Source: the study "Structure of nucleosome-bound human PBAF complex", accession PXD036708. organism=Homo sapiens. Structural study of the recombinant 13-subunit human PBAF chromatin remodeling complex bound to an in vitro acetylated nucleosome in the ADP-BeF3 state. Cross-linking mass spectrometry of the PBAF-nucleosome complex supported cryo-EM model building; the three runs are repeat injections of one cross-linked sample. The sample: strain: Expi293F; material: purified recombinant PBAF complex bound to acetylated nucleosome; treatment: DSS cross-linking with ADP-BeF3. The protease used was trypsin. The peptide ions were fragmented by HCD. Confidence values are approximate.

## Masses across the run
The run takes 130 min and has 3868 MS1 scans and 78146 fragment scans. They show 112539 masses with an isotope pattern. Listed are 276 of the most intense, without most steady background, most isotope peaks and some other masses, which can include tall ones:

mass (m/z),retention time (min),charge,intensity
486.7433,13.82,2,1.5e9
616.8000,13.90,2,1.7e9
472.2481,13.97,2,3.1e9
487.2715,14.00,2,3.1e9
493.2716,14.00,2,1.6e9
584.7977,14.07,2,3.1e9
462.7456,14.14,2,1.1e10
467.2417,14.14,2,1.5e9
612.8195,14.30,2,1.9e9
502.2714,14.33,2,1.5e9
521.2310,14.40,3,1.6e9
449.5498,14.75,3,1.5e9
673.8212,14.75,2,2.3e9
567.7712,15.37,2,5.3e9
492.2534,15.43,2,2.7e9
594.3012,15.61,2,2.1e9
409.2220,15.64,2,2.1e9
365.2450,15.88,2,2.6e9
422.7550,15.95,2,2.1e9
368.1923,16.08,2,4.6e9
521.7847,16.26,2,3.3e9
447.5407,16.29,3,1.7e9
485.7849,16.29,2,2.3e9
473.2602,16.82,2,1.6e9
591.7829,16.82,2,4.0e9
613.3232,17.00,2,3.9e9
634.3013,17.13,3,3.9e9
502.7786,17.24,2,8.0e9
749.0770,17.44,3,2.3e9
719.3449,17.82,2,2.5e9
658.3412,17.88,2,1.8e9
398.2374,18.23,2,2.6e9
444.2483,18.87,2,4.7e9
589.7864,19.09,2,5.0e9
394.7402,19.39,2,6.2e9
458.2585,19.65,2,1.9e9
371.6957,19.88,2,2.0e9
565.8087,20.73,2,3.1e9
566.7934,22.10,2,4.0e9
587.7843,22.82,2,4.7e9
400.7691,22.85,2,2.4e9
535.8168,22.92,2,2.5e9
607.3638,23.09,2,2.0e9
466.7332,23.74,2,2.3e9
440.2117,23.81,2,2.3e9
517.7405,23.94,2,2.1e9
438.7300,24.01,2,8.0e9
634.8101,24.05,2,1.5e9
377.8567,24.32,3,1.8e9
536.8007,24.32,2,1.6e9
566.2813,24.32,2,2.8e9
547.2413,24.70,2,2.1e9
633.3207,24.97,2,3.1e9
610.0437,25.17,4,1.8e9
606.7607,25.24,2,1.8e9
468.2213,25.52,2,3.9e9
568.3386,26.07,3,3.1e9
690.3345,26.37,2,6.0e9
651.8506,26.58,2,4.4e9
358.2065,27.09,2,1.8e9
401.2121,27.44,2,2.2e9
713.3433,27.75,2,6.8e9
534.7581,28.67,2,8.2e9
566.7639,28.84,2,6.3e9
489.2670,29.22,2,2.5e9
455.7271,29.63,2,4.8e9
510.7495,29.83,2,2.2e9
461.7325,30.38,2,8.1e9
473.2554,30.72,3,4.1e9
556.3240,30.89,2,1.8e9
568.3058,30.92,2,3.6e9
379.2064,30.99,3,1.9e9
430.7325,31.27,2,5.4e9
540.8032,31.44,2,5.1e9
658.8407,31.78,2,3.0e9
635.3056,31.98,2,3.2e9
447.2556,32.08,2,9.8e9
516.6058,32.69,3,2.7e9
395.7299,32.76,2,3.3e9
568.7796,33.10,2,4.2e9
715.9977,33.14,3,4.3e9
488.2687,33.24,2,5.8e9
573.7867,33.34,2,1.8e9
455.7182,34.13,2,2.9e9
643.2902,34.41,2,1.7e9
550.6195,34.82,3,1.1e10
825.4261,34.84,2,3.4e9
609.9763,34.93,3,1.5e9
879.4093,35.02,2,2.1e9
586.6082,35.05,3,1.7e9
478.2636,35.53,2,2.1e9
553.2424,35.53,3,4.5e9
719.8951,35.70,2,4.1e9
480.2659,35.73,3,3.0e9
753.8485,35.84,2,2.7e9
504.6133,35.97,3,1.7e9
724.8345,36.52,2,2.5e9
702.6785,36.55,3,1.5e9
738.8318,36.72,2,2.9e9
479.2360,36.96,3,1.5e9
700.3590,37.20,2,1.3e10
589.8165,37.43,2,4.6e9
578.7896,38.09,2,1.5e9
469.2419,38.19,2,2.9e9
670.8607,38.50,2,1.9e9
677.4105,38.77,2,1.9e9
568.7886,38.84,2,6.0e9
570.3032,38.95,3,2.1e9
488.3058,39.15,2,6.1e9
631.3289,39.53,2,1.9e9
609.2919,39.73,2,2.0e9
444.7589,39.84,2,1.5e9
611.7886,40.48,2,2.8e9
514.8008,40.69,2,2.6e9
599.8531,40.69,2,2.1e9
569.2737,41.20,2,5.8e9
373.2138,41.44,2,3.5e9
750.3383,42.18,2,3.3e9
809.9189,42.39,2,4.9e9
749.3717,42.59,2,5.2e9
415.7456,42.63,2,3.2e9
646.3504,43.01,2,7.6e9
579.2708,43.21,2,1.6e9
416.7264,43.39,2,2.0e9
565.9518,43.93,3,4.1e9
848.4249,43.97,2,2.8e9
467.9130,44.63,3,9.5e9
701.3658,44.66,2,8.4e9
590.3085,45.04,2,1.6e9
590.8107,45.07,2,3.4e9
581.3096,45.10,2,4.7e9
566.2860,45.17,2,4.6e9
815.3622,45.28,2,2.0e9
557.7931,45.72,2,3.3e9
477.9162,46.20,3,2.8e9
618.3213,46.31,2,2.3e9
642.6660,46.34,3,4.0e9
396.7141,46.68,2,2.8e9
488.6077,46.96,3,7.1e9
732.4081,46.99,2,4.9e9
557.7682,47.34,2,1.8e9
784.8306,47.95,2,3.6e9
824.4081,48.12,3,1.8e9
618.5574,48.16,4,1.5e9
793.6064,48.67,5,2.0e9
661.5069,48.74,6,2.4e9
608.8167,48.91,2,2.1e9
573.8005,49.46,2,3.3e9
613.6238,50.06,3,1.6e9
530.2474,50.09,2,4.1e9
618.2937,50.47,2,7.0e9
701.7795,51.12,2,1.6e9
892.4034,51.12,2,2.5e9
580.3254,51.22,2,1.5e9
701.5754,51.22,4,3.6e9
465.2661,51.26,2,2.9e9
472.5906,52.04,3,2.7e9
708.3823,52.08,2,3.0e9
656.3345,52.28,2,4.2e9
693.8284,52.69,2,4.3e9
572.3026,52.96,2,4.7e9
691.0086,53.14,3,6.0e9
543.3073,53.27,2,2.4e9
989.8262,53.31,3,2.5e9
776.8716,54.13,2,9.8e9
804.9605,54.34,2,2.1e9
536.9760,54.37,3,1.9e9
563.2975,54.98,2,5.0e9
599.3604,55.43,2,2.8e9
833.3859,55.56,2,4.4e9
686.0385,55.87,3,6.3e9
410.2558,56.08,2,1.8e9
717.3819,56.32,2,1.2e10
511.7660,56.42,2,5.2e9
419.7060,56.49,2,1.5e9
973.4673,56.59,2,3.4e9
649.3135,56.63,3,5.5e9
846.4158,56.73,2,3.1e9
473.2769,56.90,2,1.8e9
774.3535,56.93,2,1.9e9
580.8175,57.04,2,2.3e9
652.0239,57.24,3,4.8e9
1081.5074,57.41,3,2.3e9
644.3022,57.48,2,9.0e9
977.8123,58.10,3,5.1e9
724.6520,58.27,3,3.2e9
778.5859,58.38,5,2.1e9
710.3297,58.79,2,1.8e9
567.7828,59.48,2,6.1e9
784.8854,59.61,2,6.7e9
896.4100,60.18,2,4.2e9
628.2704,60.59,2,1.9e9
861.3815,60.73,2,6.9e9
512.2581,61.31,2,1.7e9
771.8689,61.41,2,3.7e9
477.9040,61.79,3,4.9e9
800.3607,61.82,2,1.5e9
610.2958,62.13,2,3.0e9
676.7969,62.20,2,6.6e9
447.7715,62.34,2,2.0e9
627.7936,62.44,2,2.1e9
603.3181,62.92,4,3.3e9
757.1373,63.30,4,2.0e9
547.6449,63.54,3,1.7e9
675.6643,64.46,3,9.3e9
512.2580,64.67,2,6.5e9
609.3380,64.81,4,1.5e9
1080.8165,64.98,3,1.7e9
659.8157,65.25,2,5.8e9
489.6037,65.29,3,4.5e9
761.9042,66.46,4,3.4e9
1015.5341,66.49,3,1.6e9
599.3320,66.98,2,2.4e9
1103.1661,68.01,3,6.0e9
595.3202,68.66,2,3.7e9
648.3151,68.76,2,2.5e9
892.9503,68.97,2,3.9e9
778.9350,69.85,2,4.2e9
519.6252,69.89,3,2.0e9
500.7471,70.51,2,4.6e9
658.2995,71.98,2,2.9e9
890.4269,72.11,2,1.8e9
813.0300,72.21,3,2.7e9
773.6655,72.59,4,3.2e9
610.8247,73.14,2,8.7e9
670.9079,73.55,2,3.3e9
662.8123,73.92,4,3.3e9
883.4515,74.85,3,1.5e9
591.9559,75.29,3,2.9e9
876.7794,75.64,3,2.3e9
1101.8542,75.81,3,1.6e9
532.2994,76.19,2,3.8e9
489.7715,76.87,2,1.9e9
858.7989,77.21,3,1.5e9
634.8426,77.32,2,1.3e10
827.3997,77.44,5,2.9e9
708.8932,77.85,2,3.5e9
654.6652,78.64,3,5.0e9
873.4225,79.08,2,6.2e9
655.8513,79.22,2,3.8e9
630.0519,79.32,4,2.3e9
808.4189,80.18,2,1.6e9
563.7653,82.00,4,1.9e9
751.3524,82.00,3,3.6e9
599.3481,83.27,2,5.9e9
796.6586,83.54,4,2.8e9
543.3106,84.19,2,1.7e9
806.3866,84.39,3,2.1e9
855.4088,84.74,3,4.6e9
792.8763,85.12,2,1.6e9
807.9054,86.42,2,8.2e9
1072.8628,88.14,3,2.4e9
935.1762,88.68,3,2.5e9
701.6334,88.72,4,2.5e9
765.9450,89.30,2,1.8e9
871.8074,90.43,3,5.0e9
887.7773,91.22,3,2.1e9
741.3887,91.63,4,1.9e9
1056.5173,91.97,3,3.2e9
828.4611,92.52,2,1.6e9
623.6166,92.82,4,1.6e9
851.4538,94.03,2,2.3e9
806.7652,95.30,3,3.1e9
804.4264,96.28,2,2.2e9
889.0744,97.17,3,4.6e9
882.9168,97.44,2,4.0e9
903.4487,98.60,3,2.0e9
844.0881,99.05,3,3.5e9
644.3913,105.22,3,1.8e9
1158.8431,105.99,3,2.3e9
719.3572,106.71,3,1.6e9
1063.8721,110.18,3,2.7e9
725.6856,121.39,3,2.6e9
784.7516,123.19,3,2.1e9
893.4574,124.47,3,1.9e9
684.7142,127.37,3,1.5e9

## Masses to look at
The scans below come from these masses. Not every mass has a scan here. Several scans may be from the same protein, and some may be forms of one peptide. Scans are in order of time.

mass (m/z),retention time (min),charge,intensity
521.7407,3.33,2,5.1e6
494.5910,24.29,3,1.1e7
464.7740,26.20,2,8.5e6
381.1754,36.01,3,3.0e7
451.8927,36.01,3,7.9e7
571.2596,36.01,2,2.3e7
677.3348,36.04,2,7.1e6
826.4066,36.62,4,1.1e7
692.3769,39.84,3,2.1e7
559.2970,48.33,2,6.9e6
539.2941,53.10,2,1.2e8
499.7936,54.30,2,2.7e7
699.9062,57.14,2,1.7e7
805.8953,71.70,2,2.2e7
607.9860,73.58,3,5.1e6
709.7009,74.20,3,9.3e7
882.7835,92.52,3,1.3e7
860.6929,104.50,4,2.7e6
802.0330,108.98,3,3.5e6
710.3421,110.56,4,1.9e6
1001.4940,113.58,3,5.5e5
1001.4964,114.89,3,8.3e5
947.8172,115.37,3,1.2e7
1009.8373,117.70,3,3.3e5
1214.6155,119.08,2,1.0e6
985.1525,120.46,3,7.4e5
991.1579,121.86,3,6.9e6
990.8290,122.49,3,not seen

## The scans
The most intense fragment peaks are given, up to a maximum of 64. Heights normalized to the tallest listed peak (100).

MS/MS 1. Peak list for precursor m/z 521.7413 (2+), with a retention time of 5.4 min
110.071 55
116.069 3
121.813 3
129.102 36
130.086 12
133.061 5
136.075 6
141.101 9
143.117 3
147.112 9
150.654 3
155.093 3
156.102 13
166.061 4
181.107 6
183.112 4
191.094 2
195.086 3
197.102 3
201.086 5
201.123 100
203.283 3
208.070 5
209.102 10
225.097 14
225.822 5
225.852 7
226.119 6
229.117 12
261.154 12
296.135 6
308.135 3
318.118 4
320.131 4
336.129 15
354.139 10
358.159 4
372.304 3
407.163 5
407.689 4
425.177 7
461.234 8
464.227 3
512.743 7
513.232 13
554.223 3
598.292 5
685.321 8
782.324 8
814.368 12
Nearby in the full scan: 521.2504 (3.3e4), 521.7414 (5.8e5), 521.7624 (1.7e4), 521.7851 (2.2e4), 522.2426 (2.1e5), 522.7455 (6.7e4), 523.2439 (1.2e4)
Peaks accounted for: 147.11 y1, 261.15 y2, 461.23 y4, 598.29 y5, 685.32 y6, 814.37 y7, 407.69 y7++, 464.23 y8++, 229.12 b2, 358.16 b3, 782.32 b7, 129.10 y1-H2O, 130.09 y1-NH3, 201.12 a2, 513.23 prec-NH3++, 181.11 internal-HA-CO, 197.10 internal-SH-CO, 201.09 internal-AE, 209.10 internal-HA, 225.10 internal-SH, 296.14 internal-SHA, 336.13 internal-ESH-H2O, 354.14 internal-ESH, 425.18 internal-ESHA, 110.07 imm H
Best hit: DIESHAENK, 0.99

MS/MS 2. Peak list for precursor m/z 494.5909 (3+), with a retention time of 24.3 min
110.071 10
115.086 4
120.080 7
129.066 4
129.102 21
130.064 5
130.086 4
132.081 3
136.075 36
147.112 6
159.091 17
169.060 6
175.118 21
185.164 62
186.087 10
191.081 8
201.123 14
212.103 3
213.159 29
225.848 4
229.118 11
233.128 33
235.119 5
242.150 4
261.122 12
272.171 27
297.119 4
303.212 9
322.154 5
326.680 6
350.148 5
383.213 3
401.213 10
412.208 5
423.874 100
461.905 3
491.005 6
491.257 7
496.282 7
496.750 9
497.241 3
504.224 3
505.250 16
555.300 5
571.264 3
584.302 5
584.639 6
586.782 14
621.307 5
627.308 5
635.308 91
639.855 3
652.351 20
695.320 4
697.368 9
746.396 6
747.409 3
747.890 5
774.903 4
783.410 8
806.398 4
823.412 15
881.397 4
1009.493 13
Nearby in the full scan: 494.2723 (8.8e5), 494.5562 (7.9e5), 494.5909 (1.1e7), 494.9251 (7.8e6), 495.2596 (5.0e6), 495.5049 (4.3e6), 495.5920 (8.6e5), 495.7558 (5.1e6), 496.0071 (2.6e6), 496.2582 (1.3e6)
Peaks accounted for: 147.11 y1, 303.21 y2, 555.30 y4, 652.35 y5, 326.68 y5++, 823.41 y7, 412.21 y7++, 1009.49 y8, 505.25 y8++, 586.78 y9++, 635.31 y10++, 423.87 y10+++, 213.16 b2, 129.10 y1-H2O, 130.09 y1-NH3, 401.21 y3-NH3, 185.16 a2, 212.10 internal-NP, 233.13 internal-PY-CO, 235.12 internal-PH, 261.12 internal-PY, 322.15 internal-YW-CO, 350.15 internal-YW, 504.22 internal-PYWG, 110.07 imm H, 136.08 imm Y, 159.09 imm W
Best hit: VLPYWGNPHDRK, 0.99

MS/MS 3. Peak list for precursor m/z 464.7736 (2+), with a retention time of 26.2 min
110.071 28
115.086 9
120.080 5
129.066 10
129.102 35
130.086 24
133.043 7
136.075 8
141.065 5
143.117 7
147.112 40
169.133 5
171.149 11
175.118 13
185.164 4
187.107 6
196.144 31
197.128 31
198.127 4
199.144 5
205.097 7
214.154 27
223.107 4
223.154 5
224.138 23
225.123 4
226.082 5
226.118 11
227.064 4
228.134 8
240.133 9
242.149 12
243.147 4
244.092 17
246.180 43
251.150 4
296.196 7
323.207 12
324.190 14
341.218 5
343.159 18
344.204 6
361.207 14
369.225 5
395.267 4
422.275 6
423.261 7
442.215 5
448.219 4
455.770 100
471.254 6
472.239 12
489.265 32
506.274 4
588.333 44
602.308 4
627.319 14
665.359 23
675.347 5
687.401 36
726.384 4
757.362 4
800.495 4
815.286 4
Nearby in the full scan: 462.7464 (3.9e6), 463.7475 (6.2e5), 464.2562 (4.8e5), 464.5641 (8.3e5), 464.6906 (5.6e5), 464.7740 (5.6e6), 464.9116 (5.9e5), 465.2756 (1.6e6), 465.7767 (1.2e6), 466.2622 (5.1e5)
Peaks accounted for: 147.11 y1, 246.18 y2, 361.21 y3, 489.27 y4, 588.33 y5, 687.40 y6, 344.20 y6++, 242.15 b2, 341.22 b3, 129.10 y1-H2O, 130.09 y1-NH3, 471.25 y4-H2O, 472.24 y4-NH3, 224.14 b2-H2O, 225.12 b2-NH3, 323.21 b3-H2O, 324.19 b3-NH3, 422.28 b4-H2O, 423.26 b4-NH3, 665.36 b6-H2O, 214.15 a2, 455.77 prec-H2O++, 171.15 internal-VV-CO, 199.14 internal-VV, 228.13 internal-VQ, 244.09 internal-QD, 343.16 internal-VQD
Best hit: QLVVQDVK, 0.99

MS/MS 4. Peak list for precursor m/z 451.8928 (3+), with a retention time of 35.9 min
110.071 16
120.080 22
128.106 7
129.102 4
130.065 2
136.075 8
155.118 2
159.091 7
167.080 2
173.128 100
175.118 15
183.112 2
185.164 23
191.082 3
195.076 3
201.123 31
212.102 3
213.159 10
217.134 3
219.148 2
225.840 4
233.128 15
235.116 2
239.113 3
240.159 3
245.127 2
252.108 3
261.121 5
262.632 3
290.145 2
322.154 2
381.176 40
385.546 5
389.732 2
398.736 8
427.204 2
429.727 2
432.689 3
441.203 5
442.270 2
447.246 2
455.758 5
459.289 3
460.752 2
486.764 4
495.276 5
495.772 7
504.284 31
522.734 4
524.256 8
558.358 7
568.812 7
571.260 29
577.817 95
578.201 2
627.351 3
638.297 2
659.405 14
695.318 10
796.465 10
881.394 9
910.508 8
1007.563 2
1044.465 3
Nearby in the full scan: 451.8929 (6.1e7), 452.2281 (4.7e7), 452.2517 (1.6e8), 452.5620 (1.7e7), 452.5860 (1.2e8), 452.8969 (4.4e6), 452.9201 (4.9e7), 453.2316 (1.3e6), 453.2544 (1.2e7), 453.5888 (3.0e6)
Against scan 2, this peptide measures about 128.09 Da lighter. The peaks in common include scan 2's b2. Shifted by that mass, divided by the ion's charge: scan 2's y2 to 175.12 (y1 here), y4 to 427.20 (y3 here), y5 to 524.26 (y4 here), y5++ to 262.63 (y4++ here), y7 to 695.32 (y6 here).
Peaks accounted for: 175.12 y1, 290.15 y2, 427.20 y3, 524.26 y4, 262.63 y4++, 638.30 y5, 695.32 y6, 881.39 y7, 441.20 y7++, 1044.47 y8, 522.73 y8++, 571.26 y9++, 381.18 y9+++, 213.16 b2, 432.69 y7-NH3++, 185.16 a2, 110.07 imm H, 136.08 imm Y, 159.09 imm W
Best hit: VLPYWGNPHDR, 0.99

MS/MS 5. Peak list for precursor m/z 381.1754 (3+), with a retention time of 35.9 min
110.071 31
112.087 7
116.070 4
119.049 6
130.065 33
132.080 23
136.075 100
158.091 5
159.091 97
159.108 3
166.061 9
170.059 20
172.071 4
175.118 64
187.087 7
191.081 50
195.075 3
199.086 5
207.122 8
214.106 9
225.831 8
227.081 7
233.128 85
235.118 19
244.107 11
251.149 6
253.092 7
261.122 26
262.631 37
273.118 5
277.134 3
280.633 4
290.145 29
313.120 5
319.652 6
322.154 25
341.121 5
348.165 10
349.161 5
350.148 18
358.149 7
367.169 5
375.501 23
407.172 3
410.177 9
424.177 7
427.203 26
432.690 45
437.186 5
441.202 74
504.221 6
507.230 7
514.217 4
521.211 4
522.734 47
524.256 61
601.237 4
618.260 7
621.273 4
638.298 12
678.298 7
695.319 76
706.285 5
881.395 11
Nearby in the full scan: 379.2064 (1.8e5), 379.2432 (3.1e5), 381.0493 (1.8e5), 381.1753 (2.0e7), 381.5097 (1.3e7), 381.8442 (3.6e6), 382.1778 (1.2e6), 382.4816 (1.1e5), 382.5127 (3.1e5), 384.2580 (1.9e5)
Relative to scan 4, the neutral mass is about 212.15 Da lighter. The two peak together, so the shorter may have broken off the longer in the ion source. Shared peaks include scan 4's y3, y4, y4++, y5, y6, y7, y7++ and y8++.
Peaks accounted for: 175.12 y1, 290.15 y2, 427.20 y3, 214.11 y3++, 524.26 y4, 262.63 y4++, 638.30 y5, 319.65 y5++, 695.32 y6, 348.17 y6++, 881.40 y7, 441.20 y7++, 522.73 y8++, 261.12 b2, 504.22 b4, 618.26 b5, 158.09 y1-NH3, 273.12 y2-NH3, 410.18 y3-NH3, 507.23 y4-NH3, 621.27 y5-NH3, 678.30 y6-NH3, 432.69 y7-NH3++, 514.22 y8-NH3++, 601.24 b5-NH3, 233.13 a2, 375.50 prec-NH3+++, 172.07 internal-GN, 207.12 internal-PH-CO, 235.12 internal-PH, 244.11 internal-WG, 253.09 internal-HD, 322.15 internal-YW-CO, 349.16 internal-NPH, 350.15 internal-YW, 358.15 internal-WGN, 407.17 internal-YWG, 521.21 internal-YWGN, 110.07 imm H, 112.09 imm R-NH3, 136.08 imm Y, 159.09 imm W
Best hit: PYWGNPHDR, 0.99

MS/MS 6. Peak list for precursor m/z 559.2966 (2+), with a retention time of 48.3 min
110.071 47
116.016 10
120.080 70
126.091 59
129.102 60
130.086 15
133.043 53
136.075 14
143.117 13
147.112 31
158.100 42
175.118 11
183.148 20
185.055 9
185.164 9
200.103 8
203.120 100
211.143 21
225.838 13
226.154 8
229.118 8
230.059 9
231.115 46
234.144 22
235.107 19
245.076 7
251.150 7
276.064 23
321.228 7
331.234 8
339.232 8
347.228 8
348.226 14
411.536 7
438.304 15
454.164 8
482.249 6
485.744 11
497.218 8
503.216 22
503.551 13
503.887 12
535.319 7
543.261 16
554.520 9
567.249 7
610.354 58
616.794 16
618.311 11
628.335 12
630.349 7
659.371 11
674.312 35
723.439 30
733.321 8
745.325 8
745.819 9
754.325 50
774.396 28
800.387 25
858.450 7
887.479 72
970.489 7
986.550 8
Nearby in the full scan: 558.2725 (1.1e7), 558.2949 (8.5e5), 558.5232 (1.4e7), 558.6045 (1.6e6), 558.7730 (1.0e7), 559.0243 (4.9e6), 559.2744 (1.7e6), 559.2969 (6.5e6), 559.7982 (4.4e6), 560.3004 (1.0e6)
Peaks accounted for: 147.11 y1, 331.23 y3, 659.37 y6, 774.40 y7, 887.48 y8, 986.55 y9, 231.12 b2, 129.10 y1-H2O, 130.09 y1-NH3, 203.12 a2
Best hit: MVLDEAQALK, 0.99

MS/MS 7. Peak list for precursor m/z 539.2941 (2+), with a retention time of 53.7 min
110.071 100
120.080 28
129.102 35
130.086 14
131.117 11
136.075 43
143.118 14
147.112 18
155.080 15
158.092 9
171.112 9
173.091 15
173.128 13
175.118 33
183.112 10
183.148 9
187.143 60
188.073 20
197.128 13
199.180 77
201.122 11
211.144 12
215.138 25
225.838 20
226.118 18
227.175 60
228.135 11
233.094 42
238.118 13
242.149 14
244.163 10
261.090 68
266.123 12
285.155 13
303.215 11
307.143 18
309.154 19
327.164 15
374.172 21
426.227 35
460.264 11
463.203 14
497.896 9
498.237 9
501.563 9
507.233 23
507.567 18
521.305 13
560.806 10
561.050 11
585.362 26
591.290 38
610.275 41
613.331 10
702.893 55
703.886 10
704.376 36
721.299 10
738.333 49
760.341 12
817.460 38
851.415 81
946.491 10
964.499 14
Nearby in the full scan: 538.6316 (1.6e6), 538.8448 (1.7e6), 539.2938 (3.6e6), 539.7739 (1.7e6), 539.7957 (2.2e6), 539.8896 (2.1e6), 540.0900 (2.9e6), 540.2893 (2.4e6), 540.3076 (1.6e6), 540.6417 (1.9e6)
Peaks accounted for: 175.12 y1, 463.20 y3, 610.28 y4, 738.33 y5, 851.42 y6, 964.50 y7, 227.18 b2, 158.09 y1-NH3, 721.30 y5-NH3, 199.18 a2, 120.08 imm F
Best hit: ILLQFQC[Carbamidomethyl]R, 0.99

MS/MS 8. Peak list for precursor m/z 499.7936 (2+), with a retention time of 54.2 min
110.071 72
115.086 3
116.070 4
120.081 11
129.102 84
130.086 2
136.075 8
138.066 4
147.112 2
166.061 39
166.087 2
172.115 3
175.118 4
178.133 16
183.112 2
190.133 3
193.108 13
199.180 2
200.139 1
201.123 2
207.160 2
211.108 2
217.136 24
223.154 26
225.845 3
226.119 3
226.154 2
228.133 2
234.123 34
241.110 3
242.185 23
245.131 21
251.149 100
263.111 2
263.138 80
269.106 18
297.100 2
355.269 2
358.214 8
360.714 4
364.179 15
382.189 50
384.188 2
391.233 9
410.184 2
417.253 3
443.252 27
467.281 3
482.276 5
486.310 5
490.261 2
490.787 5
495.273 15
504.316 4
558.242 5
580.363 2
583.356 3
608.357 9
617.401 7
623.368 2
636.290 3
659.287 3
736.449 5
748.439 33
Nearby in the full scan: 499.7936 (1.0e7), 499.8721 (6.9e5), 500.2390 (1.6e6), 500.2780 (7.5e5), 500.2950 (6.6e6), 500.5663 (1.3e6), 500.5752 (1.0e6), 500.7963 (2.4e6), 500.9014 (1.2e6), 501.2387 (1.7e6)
Peaks accounted for: 166.09 y1, 263.14 y2, 391.23 y3, 504.32 y4, 617.40 y5, 748.44 y6, 443.25 y7++, 251.15 b2, 382.19 b3, 495.27 b4, 608.36 b5, 736.45 b6, 417.25 b7++, 364.18 b3-H2O, 223.15 a2, 467.28 a4, 580.36 a5, 490.79 prec-H2O++, 217.14 internal-MI-CO, 226.15 internal-KP, 241.11 internal-HM-CO, 242.19 internal-LK, 245.13 internal-MI, 269.11 internal-HM, 355.27 internal-ILK, 358.21 internal-MIL, 486.31 internal-MILK, 110.07 imm H, 120.08 imm F
Best hit: LHMILKPF, 0.99

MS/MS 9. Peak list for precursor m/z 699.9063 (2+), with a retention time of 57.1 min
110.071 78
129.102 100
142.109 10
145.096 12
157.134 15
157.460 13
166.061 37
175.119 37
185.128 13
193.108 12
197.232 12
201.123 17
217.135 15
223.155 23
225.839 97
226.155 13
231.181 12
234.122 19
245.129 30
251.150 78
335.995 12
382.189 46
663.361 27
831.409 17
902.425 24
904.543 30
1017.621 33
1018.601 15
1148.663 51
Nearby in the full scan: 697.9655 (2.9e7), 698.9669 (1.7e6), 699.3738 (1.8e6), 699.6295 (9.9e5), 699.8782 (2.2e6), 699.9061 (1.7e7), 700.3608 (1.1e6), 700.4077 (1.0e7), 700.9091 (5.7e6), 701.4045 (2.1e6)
Relative to scan 8, this peptide measures about 400.23 Da heavier. The peaks in common include that scan's b2 and b3. Shifted by that mass: that scan's y2 to 663.36 (y5 here), y4 to 904.54 (y7 here), y5 to 1017.62 (y8 here), y6 to 1148.66 (y9 here).
Peaks accounted for: 175.12 y1, 663.36 y5, 904.54 y7, 1017.62 y8, 1148.66 y9, 251.15 b2, 382.19 b3, 223.16 a2, 217.14 internal-MI-CO, 226.16 internal-KP, 245.13 internal-MI, 110.07 imm H
Best hit: LHMILKPFMLR, 0.99

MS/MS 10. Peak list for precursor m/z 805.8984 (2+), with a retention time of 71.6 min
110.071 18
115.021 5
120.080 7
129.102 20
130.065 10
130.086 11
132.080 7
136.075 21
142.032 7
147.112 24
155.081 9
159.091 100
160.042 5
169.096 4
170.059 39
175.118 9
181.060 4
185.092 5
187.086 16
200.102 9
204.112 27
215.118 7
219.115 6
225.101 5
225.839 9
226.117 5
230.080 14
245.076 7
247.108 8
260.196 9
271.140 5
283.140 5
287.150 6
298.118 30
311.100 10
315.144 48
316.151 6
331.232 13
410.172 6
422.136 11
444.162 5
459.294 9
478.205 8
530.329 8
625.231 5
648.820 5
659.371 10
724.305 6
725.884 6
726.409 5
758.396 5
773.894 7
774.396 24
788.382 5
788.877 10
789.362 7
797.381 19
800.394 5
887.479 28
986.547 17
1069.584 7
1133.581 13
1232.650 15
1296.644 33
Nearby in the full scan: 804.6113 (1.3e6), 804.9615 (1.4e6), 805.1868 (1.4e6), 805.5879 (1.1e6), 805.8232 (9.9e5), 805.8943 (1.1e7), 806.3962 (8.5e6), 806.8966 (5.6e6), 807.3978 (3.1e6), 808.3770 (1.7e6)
Against scan 6, the neutral mass is about 493.20 Da heavier. The peaks in common include scan 6's y1, y3, y6, y7, y8 and y9. Shifted by that mass: that scan's b2 to 724.31 (b5 here).
Peaks accounted for: 147.11 y1, 260.20 y2, 331.23 y3, 459.29 y4, 530.33 y5, 659.37 y6, 774.40 y7, 887.48 y8, 986.55 y9, 1133.58 y10, 1296.64 y11, 648.82 y11++, 315.14 b2, 478.21 b3, 724.31 b5, 129.10 y1-H2O, 130.09 y1-NH3, 1069.58 y10-CH4SO, 1232.65 y11-CH4SO, 298.12 b2-NH3, 287.15 a2, 773.89 prec-CH4SO++, 797.38 prec-NH3++, 200.10 internal-AQ, 219.12 internal-M[Oxidation]V-CO, 245.08 internal-DE, 247.11 internal-M[Oxidation]V, 271.14 internal-AQA, 410.17 internal-YM[Oxidation]V, 136.08 imm Y, 159.09 imm W
Best hit: WQYM[Oxidation]VLDEAQALK, 0.90

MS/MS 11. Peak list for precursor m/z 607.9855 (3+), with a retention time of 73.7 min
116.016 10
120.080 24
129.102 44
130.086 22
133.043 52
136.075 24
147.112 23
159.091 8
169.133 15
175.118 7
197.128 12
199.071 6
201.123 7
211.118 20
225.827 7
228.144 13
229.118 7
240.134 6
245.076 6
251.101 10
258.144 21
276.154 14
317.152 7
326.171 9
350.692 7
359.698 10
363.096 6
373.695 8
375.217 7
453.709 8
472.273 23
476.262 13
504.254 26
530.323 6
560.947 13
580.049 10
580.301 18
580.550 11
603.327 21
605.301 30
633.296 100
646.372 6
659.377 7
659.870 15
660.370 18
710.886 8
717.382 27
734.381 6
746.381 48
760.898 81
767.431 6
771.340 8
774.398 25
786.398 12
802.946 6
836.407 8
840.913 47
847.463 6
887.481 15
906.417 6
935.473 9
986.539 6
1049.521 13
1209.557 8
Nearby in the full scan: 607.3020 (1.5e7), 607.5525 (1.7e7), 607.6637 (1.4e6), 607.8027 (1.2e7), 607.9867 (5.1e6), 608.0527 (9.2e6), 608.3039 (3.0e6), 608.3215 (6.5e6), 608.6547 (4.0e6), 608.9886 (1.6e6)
Relative to scan 6, this peptide measures about 704.36 Da heavier. Shared peaks include scan 6's y1, y6, y7, y8 and y9. Moved by the same mass: scan 6's b2 to 935.47 (b7 here).
Peaks accounted for: 147.11 y1, 530.32 y5, 659.38 y6, 774.40 y7, 887.48 y8, 986.54 y9, 836.41 b6, 935.47 b7, 746.38 b12++, 129.10 y1-H2O, 130.09 y1-NH3, 136.08 imm Y, 159.09 imm W
Best hit: VKWQYMVLDEAQALK, 0.99

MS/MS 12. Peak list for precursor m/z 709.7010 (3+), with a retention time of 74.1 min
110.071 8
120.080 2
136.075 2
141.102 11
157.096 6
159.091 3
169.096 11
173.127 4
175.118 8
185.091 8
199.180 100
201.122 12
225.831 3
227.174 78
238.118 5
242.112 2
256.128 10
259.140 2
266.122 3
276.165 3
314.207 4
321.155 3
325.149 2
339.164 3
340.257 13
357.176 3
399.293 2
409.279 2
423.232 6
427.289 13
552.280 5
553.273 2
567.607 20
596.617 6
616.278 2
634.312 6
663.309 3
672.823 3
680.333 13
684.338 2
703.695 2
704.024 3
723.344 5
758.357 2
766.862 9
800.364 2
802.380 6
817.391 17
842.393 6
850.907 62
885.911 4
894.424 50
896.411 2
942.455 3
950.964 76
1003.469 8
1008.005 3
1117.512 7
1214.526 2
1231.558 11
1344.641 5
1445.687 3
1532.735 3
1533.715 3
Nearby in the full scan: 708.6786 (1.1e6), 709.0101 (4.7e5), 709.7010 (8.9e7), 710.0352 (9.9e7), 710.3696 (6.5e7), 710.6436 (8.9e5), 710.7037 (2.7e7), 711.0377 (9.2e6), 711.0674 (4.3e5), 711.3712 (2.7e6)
Peaks accounted for: 175.12 y1, 276.17 y2, 423.23 y3, 552.28 y4, 680.33 y5, 817.39 y6, 1003.47 y7, 1117.51 y8, 1231.56 y9, 616.28 y9++, 1344.64 y10, 672.82 y10++, 1445.69 y11, 723.34 y11++, 766.86 y12++, 802.38 y13++, 850.91 y14++, 894.42 y15++, 596.62 y15+++, 950.96 y16++, 634.31 y16+++, 227.17 b2, 340.26 b3, 427.29 b4, 259.14 y2-NH3, 663.31 y5-NH3, 800.36 y6-NH3, 1214.53 y9-NH3, 842.39 y14-NH3++, 885.91 y15-NH3++, 942.46 y16-NH3++, 409.28 b4-H2O, 199.18 a2, 399.29 a4, 703.70 prec-H2O+++, 704.02 prec-NH3+++, 141.10 internal-PA-CO, 157.10 internal-SP-CO, 169.10 internal-PA, 173.13 internal-IS-CO, 185.09 internal-SP, 201.12 internal-IS, 238.12 internal-SPA-H2O, 256.13 internal-SPA, 266.12 internal-HQ, 314.21 internal-IIS, 357.18 internal-PAST, 110.07 imm H, 120.08 imm F, 159.09 imm W
Best hit: LIISPASTLNNWHQEFTR, 0.99

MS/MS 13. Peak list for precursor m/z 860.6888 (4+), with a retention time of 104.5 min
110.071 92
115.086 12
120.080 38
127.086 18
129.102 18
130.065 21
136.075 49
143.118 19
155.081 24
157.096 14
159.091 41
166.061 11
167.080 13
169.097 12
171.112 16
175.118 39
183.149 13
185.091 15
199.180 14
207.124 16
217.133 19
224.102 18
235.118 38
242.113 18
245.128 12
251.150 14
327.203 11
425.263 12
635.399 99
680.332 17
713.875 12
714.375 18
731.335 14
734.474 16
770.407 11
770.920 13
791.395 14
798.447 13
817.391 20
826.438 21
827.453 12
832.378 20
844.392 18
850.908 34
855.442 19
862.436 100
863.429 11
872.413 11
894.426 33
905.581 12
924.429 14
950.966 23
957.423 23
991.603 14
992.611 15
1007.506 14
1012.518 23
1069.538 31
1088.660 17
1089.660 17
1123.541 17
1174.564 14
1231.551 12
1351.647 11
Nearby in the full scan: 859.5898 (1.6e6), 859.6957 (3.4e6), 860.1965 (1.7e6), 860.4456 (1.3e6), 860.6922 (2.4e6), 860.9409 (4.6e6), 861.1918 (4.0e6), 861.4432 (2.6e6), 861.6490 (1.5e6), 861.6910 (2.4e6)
Against scan 12, this peptide measures about 1312.64 Da heavier. Shared peaks include that scan's y1, y5, y6, y9, y14++, y15++ and y16++.
Peaks accounted for: 175.12 y1, 680.33 y5, 817.39 y6, 1231.55 y9, 850.91 y14++, 894.43 y15++, 950.97 y16++, 1007.51 y17++, 826.44 b7, 1012.52 b8, 1069.54 b9, 713.88 b12++, 798.45 a7, 110.07 imm H, 120.08 imm F, 159.09 imm W, 714.38 b12++ iso1
Best hit: LAERENIWGPFLIISPASTLNNWHQEFTR, 0.90

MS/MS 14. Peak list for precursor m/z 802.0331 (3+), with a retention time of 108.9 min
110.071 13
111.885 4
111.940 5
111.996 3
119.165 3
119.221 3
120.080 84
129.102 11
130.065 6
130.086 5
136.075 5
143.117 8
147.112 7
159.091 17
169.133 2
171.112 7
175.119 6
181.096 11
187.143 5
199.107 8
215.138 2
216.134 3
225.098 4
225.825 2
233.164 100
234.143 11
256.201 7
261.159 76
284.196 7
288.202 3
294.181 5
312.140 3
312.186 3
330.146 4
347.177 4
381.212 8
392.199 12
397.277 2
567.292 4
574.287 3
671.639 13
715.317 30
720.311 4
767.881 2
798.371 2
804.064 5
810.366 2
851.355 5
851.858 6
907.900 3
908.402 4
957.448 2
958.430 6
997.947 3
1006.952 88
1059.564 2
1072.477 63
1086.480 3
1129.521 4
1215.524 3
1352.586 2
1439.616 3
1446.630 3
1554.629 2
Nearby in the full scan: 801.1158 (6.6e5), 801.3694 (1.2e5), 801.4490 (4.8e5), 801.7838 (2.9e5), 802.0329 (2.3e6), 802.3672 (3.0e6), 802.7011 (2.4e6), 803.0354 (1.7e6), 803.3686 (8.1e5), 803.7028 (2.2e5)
Peaks accounted for: 147.11 y1, 234.14 y2, 381.21 y3, 567.29 y4, 810.37 y6, 957.45 y7, 1086.48 y8, 1215.52 y9, 1352.59 y10, 1439.62 y11, 720.31 y11++, 1554.63 y12, 851.36 y13++, 907.90 y14++, 958.43 y15++, 1006.95 y16++, 671.64 y16+++, 1072.48 y17++, 261.16 b2, 392.20 b3, 129.10 y1-H2O, 130.09 y1-NH3, 216.13 y2-H2O, 997.95 y16-H2O++, 715.32 b12-H2O++, 233.16 a2, 171.11 internal-PT-CO, 181.10 internal-PT-H2O, 187.14 internal-TL-CO, 199.11 internal-PT, 215.14 internal-TL, 225.10 internal-SH, 330.15 internal-MPT, 574.29 internal-PTLFD, 110.07 imm H, 120.08 imm F, 159.09 imm W, 851.86 y13++ iso1, 908.40 y14++ iso1
Best hit: FIMPTLFDSHEEFNEWFSK, 0.99

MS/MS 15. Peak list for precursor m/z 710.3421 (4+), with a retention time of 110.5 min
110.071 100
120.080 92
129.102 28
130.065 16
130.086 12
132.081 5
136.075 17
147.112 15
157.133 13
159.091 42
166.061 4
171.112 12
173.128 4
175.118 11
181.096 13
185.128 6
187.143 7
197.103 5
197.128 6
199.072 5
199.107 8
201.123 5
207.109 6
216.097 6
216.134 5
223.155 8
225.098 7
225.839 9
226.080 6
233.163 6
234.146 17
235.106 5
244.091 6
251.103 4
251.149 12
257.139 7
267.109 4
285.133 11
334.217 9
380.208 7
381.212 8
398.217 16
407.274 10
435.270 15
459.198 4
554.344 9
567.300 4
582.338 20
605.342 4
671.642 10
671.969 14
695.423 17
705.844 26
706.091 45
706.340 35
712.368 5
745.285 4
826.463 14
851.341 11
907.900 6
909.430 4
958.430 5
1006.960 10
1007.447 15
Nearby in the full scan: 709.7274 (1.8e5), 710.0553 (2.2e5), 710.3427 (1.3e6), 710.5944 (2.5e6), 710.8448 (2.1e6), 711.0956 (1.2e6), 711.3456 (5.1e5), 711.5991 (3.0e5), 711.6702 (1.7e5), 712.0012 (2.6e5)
Relative to scan 14, the neutral mass is about 434.26 Da heavier. Shared peaks include scan 14's y1, y2, y3, y4, y14++, y15++, y16++ and y16+++. Moved by the same mass: scan 14's b2 to 695.42 (b6 here), b3 to 826.46 (b7 here).
Peaks accounted for: 147.11 y1, 234.15 y2, 381.21 y3, 567.30 y4, 907.90 y14++, 958.43 y15++, 1006.96 y16++, 671.64 y16+++, 185.13 b2, 435.27 b4, 582.34 b5, 695.42 b6, 826.46 b7, 129.10 y1-H2O, 130.09 y1-NH3, 216.13 y2-H2O, 157.13 a2, 407.27 a4, 554.34 a5, 705.84 prec-H2O++++, 706.09 prec-NH3++++, 171.11 internal-PT-CO, 181.10 internal-PT-H2O, 197.10 internal-SH-CO, 199.11 internal-PT, 216.10 internal-NE-CO, 223.16 internal-LH-CO, 225.10 internal-SH, 226.08 internal-NE-H2O, 235.11 internal-FS, 244.09 internal-NE, 251.15 internal-LH, 257.14 internal-HF-CO, 267.11 internal-HE, 285.13 internal-HF, 398.22 internal-LHF, 110.07 imm H, 120.08 imm F, 159.09 imm W, 706.34 prec-NH3++++ iso1
Best hit: ALLHFIMPTLFDSHEEFNEWFSK, 0.99

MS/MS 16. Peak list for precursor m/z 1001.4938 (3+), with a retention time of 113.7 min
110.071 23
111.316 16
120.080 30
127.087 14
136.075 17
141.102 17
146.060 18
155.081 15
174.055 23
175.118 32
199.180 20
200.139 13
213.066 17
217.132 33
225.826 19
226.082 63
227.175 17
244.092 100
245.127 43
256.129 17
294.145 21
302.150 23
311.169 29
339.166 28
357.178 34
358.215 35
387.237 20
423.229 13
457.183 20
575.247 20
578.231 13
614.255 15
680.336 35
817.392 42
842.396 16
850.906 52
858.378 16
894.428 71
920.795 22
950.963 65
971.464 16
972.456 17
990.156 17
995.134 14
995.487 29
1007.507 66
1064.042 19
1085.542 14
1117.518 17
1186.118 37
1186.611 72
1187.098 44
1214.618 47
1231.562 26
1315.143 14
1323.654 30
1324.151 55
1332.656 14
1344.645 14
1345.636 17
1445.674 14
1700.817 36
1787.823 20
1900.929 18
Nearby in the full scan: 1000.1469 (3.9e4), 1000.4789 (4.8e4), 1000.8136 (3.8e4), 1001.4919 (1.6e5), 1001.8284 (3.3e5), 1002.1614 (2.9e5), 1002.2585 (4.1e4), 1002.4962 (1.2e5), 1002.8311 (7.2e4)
Relative to scan 13, this peptide measures about 437.27 Da lighter. Recurring here: scan 13's y1, y5, y6, y9, y14++, y15++, y16++ and y17++. Shifted by that mass: that scan's b8 to 575.25 (b4 here).
Peaks accounted for: 175.12 y1, 423.23 y3, 680.34 y5, 817.39 y6, 1117.52 y8, 1231.56 y9, 1344.65 y10, 1445.67 y11, 1700.82 y14, 850.91 y14++, 1787.82 y15, 894.43 y15++, 1900.93 y16, 950.96 y16++, 1007.51 y17++, 1064.04 y18++, 1186.12 y20++, 1214.62 y21++, 1323.65 y22++, 244.09 b2, 357.18 b3, 575.25 b4, 842.40 y14-NH3++, 1315.14 y22-NH3++, 226.08 b2-H2O, 339.17 b3-H2O, 614.26 b5-H2O, 858.38 b7-H2O, 971.46 b8-H2O, 972.46 b8-NH3, 1085.54 b9-NH3, 995.49 prec-H2O+++, 127.09 internal-GP-CO, 155.08 internal-GP, 199.18 internal-LI-CO, 217.13 internal-PF-CO, 227.18 internal-LI, 245.13 internal-PF, 256.13 internal-SPA, 302.15 internal-GPF, 358.22 internal-PFL, 110.07 imm H, 120.08 imm F, 1186.61 y20++ iso1, 1324.15 y22++ iso1
Best hit: ENIW[Dioxidation]GPFLIISPASTLNNWHQEFTR, 0.90

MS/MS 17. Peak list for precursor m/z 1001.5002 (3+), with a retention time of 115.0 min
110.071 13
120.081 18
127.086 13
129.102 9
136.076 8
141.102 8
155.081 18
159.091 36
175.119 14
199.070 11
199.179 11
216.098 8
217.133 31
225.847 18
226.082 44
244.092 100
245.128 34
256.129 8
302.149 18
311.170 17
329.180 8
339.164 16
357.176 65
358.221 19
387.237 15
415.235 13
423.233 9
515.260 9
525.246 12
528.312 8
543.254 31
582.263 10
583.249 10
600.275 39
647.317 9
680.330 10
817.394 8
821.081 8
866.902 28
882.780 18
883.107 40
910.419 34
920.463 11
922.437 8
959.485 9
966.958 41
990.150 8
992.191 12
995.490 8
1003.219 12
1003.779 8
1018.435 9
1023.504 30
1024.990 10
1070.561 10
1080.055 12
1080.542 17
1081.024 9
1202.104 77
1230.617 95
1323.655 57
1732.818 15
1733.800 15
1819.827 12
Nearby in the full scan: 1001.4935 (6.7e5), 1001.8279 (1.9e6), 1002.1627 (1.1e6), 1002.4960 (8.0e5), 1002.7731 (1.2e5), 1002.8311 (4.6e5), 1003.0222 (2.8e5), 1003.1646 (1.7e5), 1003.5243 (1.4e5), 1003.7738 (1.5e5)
The same precursor as scan 16. A modification may sit on another residue here, which would move the fragments between the two sites. The peaks in common include that scan's b2, b3, y1, y3, y5, y6 and y22++.
Peaks accounted for: 175.12 y1, 423.23 y3, 680.33 y5, 817.39 y6, 866.90 y14++, 1819.83 y15, 910.42 y15++, 966.96 y16++, 1023.50 y17++, 1080.06 y18++, 1202.10 y20++, 1230.62 y21++, 1323.66 y22++, 920.46 y23+++, 244.09 b2, 357.18 b3, 543.25 b4, 600.28 b5, 1070.56 b9, 1018.44 y7-NH3, 226.08 b2-H2O, 339.16 b3-H2O, 525.25 b4-H2O, 582.26 b5-H2O, 583.25 b5-NH3, 216.10 a2, 329.18 a3, 515.26 a4, 995.49 prec-H2O+++, 127.09 internal-GP-CO, 155.08 internal-GP, 217.13 internal-PF-CO, 245.13 internal-PF, 256.13 internal-SPA, 302.15 internal-GPF, 415.24 internal-GPFL, 110.07 imm H, 120.08 imm F, 159.09 imm W
Best hit: ENIWGPFLIISPASTLNNW[Dioxidation]HQEFTR, 0.85

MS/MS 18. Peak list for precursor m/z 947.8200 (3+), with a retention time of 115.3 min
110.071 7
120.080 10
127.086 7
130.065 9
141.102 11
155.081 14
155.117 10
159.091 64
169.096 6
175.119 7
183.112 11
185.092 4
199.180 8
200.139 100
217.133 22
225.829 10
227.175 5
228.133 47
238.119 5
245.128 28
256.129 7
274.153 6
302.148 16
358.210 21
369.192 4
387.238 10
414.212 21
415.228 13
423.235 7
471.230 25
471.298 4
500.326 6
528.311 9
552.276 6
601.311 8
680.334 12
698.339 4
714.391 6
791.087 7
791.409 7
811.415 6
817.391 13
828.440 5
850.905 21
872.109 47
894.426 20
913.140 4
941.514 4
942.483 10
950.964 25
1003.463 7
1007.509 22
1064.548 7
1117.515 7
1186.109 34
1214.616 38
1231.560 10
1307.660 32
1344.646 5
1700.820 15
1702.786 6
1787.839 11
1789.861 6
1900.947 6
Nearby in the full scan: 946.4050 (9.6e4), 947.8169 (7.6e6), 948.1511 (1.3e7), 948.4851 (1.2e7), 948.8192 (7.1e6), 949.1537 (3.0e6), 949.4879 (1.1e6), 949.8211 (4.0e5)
Compared with scan 13, this peptide measures about 598.29 Da lighter. Shared peaks include that scan's y1, y5, y6, y9, y14++, y15++, y16++ and y17++.
Peaks accounted for: 175.12 y1, 423.24 y3, 552.28 y4, 680.33 y5, 817.39 y6, 1003.46 y7, 1117.52 y8, 1231.56 y9, 1344.65 y10, 1700.82 y14, 850.91 y14++, 1787.84 y15, 894.43 y15++, 1900.95 y16, 950.96 y16++, 1007.51 y17++, 1186.11 y20++, 1214.62 y21++, 1307.66 y22++, 872.11 y22+++, 228.13 b2, 414.21 b3, 471.23 b4, 828.44 b7, 941.51 b8, 811.42 b7-NH3, 200.14 a2, 127.09 internal-GP-CO, 141.10 internal-PA-CO, 155.08 internal-GP, 169.10 internal-PA, 185.09 internal-SP, 199.18 internal-LI-CO, 217.13 internal-PF-CO, 227.18 internal-LI, 238.12 internal-SPA-H2O, 245.13 internal-PF, 256.13 internal-SPA, 302.15 internal-GPF, 358.21 internal-PFL, 471.30 internal-PFLI, 110.07 imm H, 120.08 imm F, 159.09 imm W
Best hit: NIWGPFLIISPASTLNNWHQEFTR, 0.99

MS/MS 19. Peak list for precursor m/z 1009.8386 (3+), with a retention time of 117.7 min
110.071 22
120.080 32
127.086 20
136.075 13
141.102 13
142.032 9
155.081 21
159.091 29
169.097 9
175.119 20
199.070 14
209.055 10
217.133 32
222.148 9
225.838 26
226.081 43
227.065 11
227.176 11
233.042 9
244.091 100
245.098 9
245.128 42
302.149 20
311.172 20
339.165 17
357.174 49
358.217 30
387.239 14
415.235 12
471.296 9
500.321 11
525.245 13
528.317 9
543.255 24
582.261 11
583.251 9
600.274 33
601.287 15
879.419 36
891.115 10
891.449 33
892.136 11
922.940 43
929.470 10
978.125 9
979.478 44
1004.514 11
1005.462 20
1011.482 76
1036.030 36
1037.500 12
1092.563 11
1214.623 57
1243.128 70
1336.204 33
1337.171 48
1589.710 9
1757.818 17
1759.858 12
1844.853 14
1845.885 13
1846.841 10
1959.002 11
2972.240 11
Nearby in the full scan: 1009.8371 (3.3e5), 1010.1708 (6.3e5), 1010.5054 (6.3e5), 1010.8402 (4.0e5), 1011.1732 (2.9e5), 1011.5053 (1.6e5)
Peaks accounted for: 175.12 y1, 1757.82 y14, 879.42 y14++, 1844.85 y15, 922.94 y15++, 979.48 y16++, 1036.03 y17++, 1092.56 y18++, 1214.62 y20++, 1243.13 y21++, 891.12 y22+++, 244.09 b2, 357.17 b3, 543.26 b4, 600.27 b5, 226.08 b2-H2O, 227.07 b2-NH3, 339.17 b3-H2O, 525.25 b4-H2O, 582.26 b5-H2O, 583.25 b5-NH3, 127.09 internal-GP-CO, 141.10 internal-PA-CO, 155.08 internal-GP, 169.10 internal-PA, 217.13 internal-PF-CO, 227.18 internal-LI, 245.13 internal-PF, 302.15 internal-GPF, 415.24 internal-GPFL, 471.30 internal-PFLI, 110.07 imm H, 120.08 imm F, 159.09 imm W
Best hit: ENIWGPFLIISPASTLNNWH[Carbamidomethyl]QEFTR, 0.25; else ENIWGPFLIISPASTLNNWHQE[Carbamidomethyl]FTR, 0.05
Positional isomers that this scan does not fully resolve.

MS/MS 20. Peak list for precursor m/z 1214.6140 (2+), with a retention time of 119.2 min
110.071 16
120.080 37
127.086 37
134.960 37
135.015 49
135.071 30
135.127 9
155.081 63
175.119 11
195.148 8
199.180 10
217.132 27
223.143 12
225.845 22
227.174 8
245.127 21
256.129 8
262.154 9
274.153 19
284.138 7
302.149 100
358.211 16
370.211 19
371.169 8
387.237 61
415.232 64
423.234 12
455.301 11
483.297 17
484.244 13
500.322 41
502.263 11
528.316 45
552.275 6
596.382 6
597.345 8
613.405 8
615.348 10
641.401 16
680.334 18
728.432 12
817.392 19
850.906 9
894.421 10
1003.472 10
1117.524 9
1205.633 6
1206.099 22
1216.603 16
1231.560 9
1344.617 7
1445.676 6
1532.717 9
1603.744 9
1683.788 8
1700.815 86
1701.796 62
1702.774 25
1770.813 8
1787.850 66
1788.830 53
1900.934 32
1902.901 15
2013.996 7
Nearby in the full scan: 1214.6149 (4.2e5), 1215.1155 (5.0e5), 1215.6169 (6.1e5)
Compared with scan 12, the neutral mass is about 301.13 Da heavier. The peaks in common include scan 12's y5, y6, y7, y8, y9, y11, y14++ and y15++. Shifted by that mass: scan 12's b2 to 528.32 (b5 here), b3 to 641.40 (b6 here), b4 to 728.43 (b7 here).
Peaks accounted for: 175.12 y1, 423.23 y3, 552.28 y4, 680.33 y5, 817.39 y6, 1003.47 y7, 1117.52 y8, 1231.56 y9, 1445.68 y11, 1532.72 y12, 1603.74 y13, 1700.82 y14, 850.91 y14++, 1787.85 y15, 894.42 y15++, 1900.93 y16, 2014.00 y17, 155.08 b2, 302.15 b3, 415.23 b4, 528.32 b5, 641.40 b6, 728.43 b7, 1683.79 y14-NH3, 1770.81 y15-NH3, 284.14 b3-H2O, 127.09 a2, 274.15 a3, 387.24 a4, 500.32 a5, 613.41 a6, 1206.10 prec-NH3++, 199.18 internal-LI-CO, 217.13 internal-PF-CO, 227.17 internal-LI, 245.13 internal-PF, 256.13 internal-SPA, 358.21 internal-PFL, 110.07 imm H, 120.08 imm F
Best hit: GPFLIISPASTLNNWHQEFTR, 0.99

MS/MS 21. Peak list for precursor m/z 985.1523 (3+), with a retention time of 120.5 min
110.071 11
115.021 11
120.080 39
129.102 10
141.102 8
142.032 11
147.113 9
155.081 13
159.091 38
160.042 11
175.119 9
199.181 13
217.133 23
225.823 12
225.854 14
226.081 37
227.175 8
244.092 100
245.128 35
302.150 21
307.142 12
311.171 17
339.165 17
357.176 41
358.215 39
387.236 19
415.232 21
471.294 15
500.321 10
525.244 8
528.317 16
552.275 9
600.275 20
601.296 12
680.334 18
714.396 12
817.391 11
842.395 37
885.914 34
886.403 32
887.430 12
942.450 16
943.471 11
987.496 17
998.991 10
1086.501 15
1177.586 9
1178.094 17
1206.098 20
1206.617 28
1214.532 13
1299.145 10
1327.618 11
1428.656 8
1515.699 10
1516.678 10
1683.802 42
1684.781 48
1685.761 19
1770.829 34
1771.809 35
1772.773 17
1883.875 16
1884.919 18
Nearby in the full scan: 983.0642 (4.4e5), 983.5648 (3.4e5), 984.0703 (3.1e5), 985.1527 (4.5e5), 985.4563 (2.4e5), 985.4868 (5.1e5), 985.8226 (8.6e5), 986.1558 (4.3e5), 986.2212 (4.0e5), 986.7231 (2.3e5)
Peaks accounted for: 175.12 y1, 552.28 y4, 680.33 y5, 817.39 y6, 1214.53 y9, 1327.62 y10, 1428.66 y11, 1515.70 y12, 1683.80 y14, 842.40 y14++, 1770.83 y15, 885.91 y15++, 1883.88 y16, 942.45 y16++, 998.99 y17++, 1177.59 y20++, 1206.10 y21++, 1299.15 y22++, 244.09 b2, 357.18 b3, 600.28 b5, 226.08 b2-H2O, 339.17 b3-H2O, 525.24 b4-H2O, 155.08 internal-GP, 199.18 internal-LI-CO, 217.13 internal-PF-CO, 227.18 internal-LI, 245.13 internal-PF, 302.15 internal-GPF, 415.23 internal-GPFL, 471.29 internal-PFLI, 110.07 imm H, 120.08 imm F, 159.09 imm W, 1178.09 y20++ iso1
Best hit: ENIWGPFLIISPASTLN[Ammonia-loss]NWHQEFTR, 0.35; else ENIWGPFLIISPASTLNN[Ammonia-loss]WHQEFTR, 0.35
Positional isomers that this scan does not fully resolve.

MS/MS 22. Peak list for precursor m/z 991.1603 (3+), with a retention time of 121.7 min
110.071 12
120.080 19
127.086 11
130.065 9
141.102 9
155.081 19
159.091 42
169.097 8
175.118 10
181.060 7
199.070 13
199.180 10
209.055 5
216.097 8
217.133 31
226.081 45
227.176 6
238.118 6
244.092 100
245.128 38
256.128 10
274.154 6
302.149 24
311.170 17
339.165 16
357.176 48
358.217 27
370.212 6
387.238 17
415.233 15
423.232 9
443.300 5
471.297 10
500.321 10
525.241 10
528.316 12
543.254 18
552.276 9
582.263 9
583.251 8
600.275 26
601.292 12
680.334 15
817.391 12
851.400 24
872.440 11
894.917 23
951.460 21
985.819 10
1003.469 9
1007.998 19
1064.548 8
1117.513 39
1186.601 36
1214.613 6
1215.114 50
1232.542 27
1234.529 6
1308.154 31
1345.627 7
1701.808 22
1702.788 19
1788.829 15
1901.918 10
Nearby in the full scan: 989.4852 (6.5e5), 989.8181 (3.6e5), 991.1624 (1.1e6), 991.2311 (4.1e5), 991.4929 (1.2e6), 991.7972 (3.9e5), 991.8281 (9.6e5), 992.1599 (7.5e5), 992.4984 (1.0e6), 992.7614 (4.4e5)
Compared with scan 16, the neutral mass is about 31.00 Da lighter. Recurring here: that scan's b2, b3, y1, y3, y5, y6 and y8. Shifted by that mass, divided by the ion's charge: scan 16's y22++ to 1308.15.
Peaks accounted for: 175.12 y1, 423.23 y3, 552.28 y4, 680.33 y5, 817.39 y6, 1003.47 y7, 1117.51 y8, 1232.54 y9, 1345.63 y10, 1701.81 y14, 851.40 y14++, 1788.83 y15, 894.92 y15++, 1901.92 y16, 951.46 y16++, 1008.00 y17++, 1064.55 y18++, 1186.60 y20++, 1215.11 y21++, 1308.15 y22++, 872.44 y22+++, 244.09 b2, 357.18 b3, 543.25 b4, 600.28 b5, 226.08 b2-H2O, 339.17 b3-H2O, 525.24 b4-H2O, 582.26 b5-H2O, 583.25 b5-NH3, 216.10 a2, 127.09 internal-GP-CO, 141.10 internal-PA-CO, 155.08 internal-GP, 169.10 internal-PA, 199.18 internal-LI-CO, 217.13 internal-PF-CO, 227.18 internal-LI, 238.12 internal-SPA-H2O, 245.13 internal-PF, 256.13 internal-SPA, 302.15 internal-GPF, 415.23 internal-GPFL, 471.30 internal-PFLI, 110.07 imm H, 120.08 imm F, 159.09 imm W
Best hit: ENIWGPFLIISPASTLN[Deamidated]NWHQEFTR, 0.98

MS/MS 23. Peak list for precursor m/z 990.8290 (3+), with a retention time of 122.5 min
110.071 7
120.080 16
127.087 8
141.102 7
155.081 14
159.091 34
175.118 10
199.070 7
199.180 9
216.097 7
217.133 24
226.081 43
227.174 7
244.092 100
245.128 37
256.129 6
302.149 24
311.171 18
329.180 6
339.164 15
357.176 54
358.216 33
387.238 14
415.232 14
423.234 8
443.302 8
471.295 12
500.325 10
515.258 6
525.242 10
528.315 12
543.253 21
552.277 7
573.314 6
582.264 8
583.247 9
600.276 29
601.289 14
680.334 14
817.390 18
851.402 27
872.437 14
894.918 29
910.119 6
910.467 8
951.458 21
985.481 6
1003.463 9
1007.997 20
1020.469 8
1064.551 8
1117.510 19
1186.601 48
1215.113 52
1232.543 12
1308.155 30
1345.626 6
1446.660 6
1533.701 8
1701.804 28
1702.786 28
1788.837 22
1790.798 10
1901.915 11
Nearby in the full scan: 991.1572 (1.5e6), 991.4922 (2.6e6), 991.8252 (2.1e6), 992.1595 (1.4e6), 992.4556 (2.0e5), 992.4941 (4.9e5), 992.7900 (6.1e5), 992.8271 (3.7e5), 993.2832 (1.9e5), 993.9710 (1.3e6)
Compared with scan 22, this peptide measures about 0.99 Da lighter. Shared peaks include scan 22's b5, y1, y3, y4, y5, y6, y7 and y8.
Peaks accounted for: 175.12 y1, 423.23 y3, 552.28 y4, 680.33 y5, 817.39 y6, 1003.46 y7, 1117.51 y8, 244.09 b2, 357.18 b3, 543.25 b4, 600.28 b5, 226.08 b2-H2O, 339.16 b3-H2O, 525.24 b4-H2O, 582.26 b5-H2O, 583.25 b5-NH3, 216.10 a2, 329.18 a3, 515.26 a4, 256.13 internal-SPA, 302.15 internal-GPF, 415.23 internal-GPFL, 471.30 internal-PFLI, 110.07 imm H, 120.08 imm F, 159.09 imm W
Best hit: ENIWGPFLIISPASTLNNWHQEFTR, 0.90

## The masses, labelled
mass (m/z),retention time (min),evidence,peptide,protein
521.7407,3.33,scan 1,DIESHAENK,INO80
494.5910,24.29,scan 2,VLPYWGNPHDRK,INO80
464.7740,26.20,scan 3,QLVVQDVK,INO80
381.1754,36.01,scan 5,PYWGNPHDR,INO80
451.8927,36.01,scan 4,VLPYWGNPHDR,INO80
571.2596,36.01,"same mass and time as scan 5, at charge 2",PYWGNPHDR,INO80
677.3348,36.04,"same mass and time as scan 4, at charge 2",VLPYWGNPHDR,INO80
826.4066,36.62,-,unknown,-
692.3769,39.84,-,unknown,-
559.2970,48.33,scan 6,MVLDEAQALK,INO80
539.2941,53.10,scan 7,ILLQFQC[Carbamidomethyl]R,INO80
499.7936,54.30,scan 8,LHMILKPF,INO80
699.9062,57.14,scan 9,LHMILKPFMLR,INO80
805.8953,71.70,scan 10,WQYM[Oxidation]VLDEAQALK,INO80
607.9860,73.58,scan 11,VKWQYMVLDEAQALK,INO80
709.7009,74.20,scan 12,LIISPASTLNNWHQEFTR,INO80
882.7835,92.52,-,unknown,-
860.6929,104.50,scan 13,LAERENIWGPFLIISPASTLNNWHQEFTR,INO80
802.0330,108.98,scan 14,FIMPTLFDSHEEFNEWFSK,INO80
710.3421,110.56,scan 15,ALLHFIMPTLFDSHEEFNEWFSK,INO80
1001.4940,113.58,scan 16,ENIW[Dioxidation]GPFLIISPASTLNNWHQEFTR,INO80
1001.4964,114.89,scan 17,ENIWGPFLIISPASTLNNW[Dioxidation]HQEFTR,INO80
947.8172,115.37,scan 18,NIWGPFLIISPASTLNNWHQEFTR,INO80
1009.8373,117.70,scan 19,ENIWGPFLIISPASTLNNWH[Carbamidomethyl]QEFTR (only a guess),"INO80, if the peptide is right"
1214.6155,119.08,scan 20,GPFLIISPASTLNNWHQEFTR,INO80
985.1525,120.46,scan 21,ENIWGPFLIISPASTLN[Ammonia-loss]NWHQEFTR (only a guess),"INO80, if the peptide is right"
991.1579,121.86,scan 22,ENIWGPFLIISPASTLN[Deamidated]NWHQEFTR,INO80
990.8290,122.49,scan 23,ENIWGPFLIISPASTLNNWHQEFTR,INO80

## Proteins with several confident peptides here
- Scans 1, 2, 3, 4, 5, 6, 7, 8, 9, 10, 11, 12, 13, 14, 15, 16, 17, 18, 20, 22 and 23: 18 peptides of Chromatin-remodeling ATPase INO80 (INO80, Q9ULG1). These scans cover residues 560-588, 595-606, 632-639, 644-658, 667-674, 693-724 and 735-745 of its 1556 residues. Scans 19 and 21 may belong here too.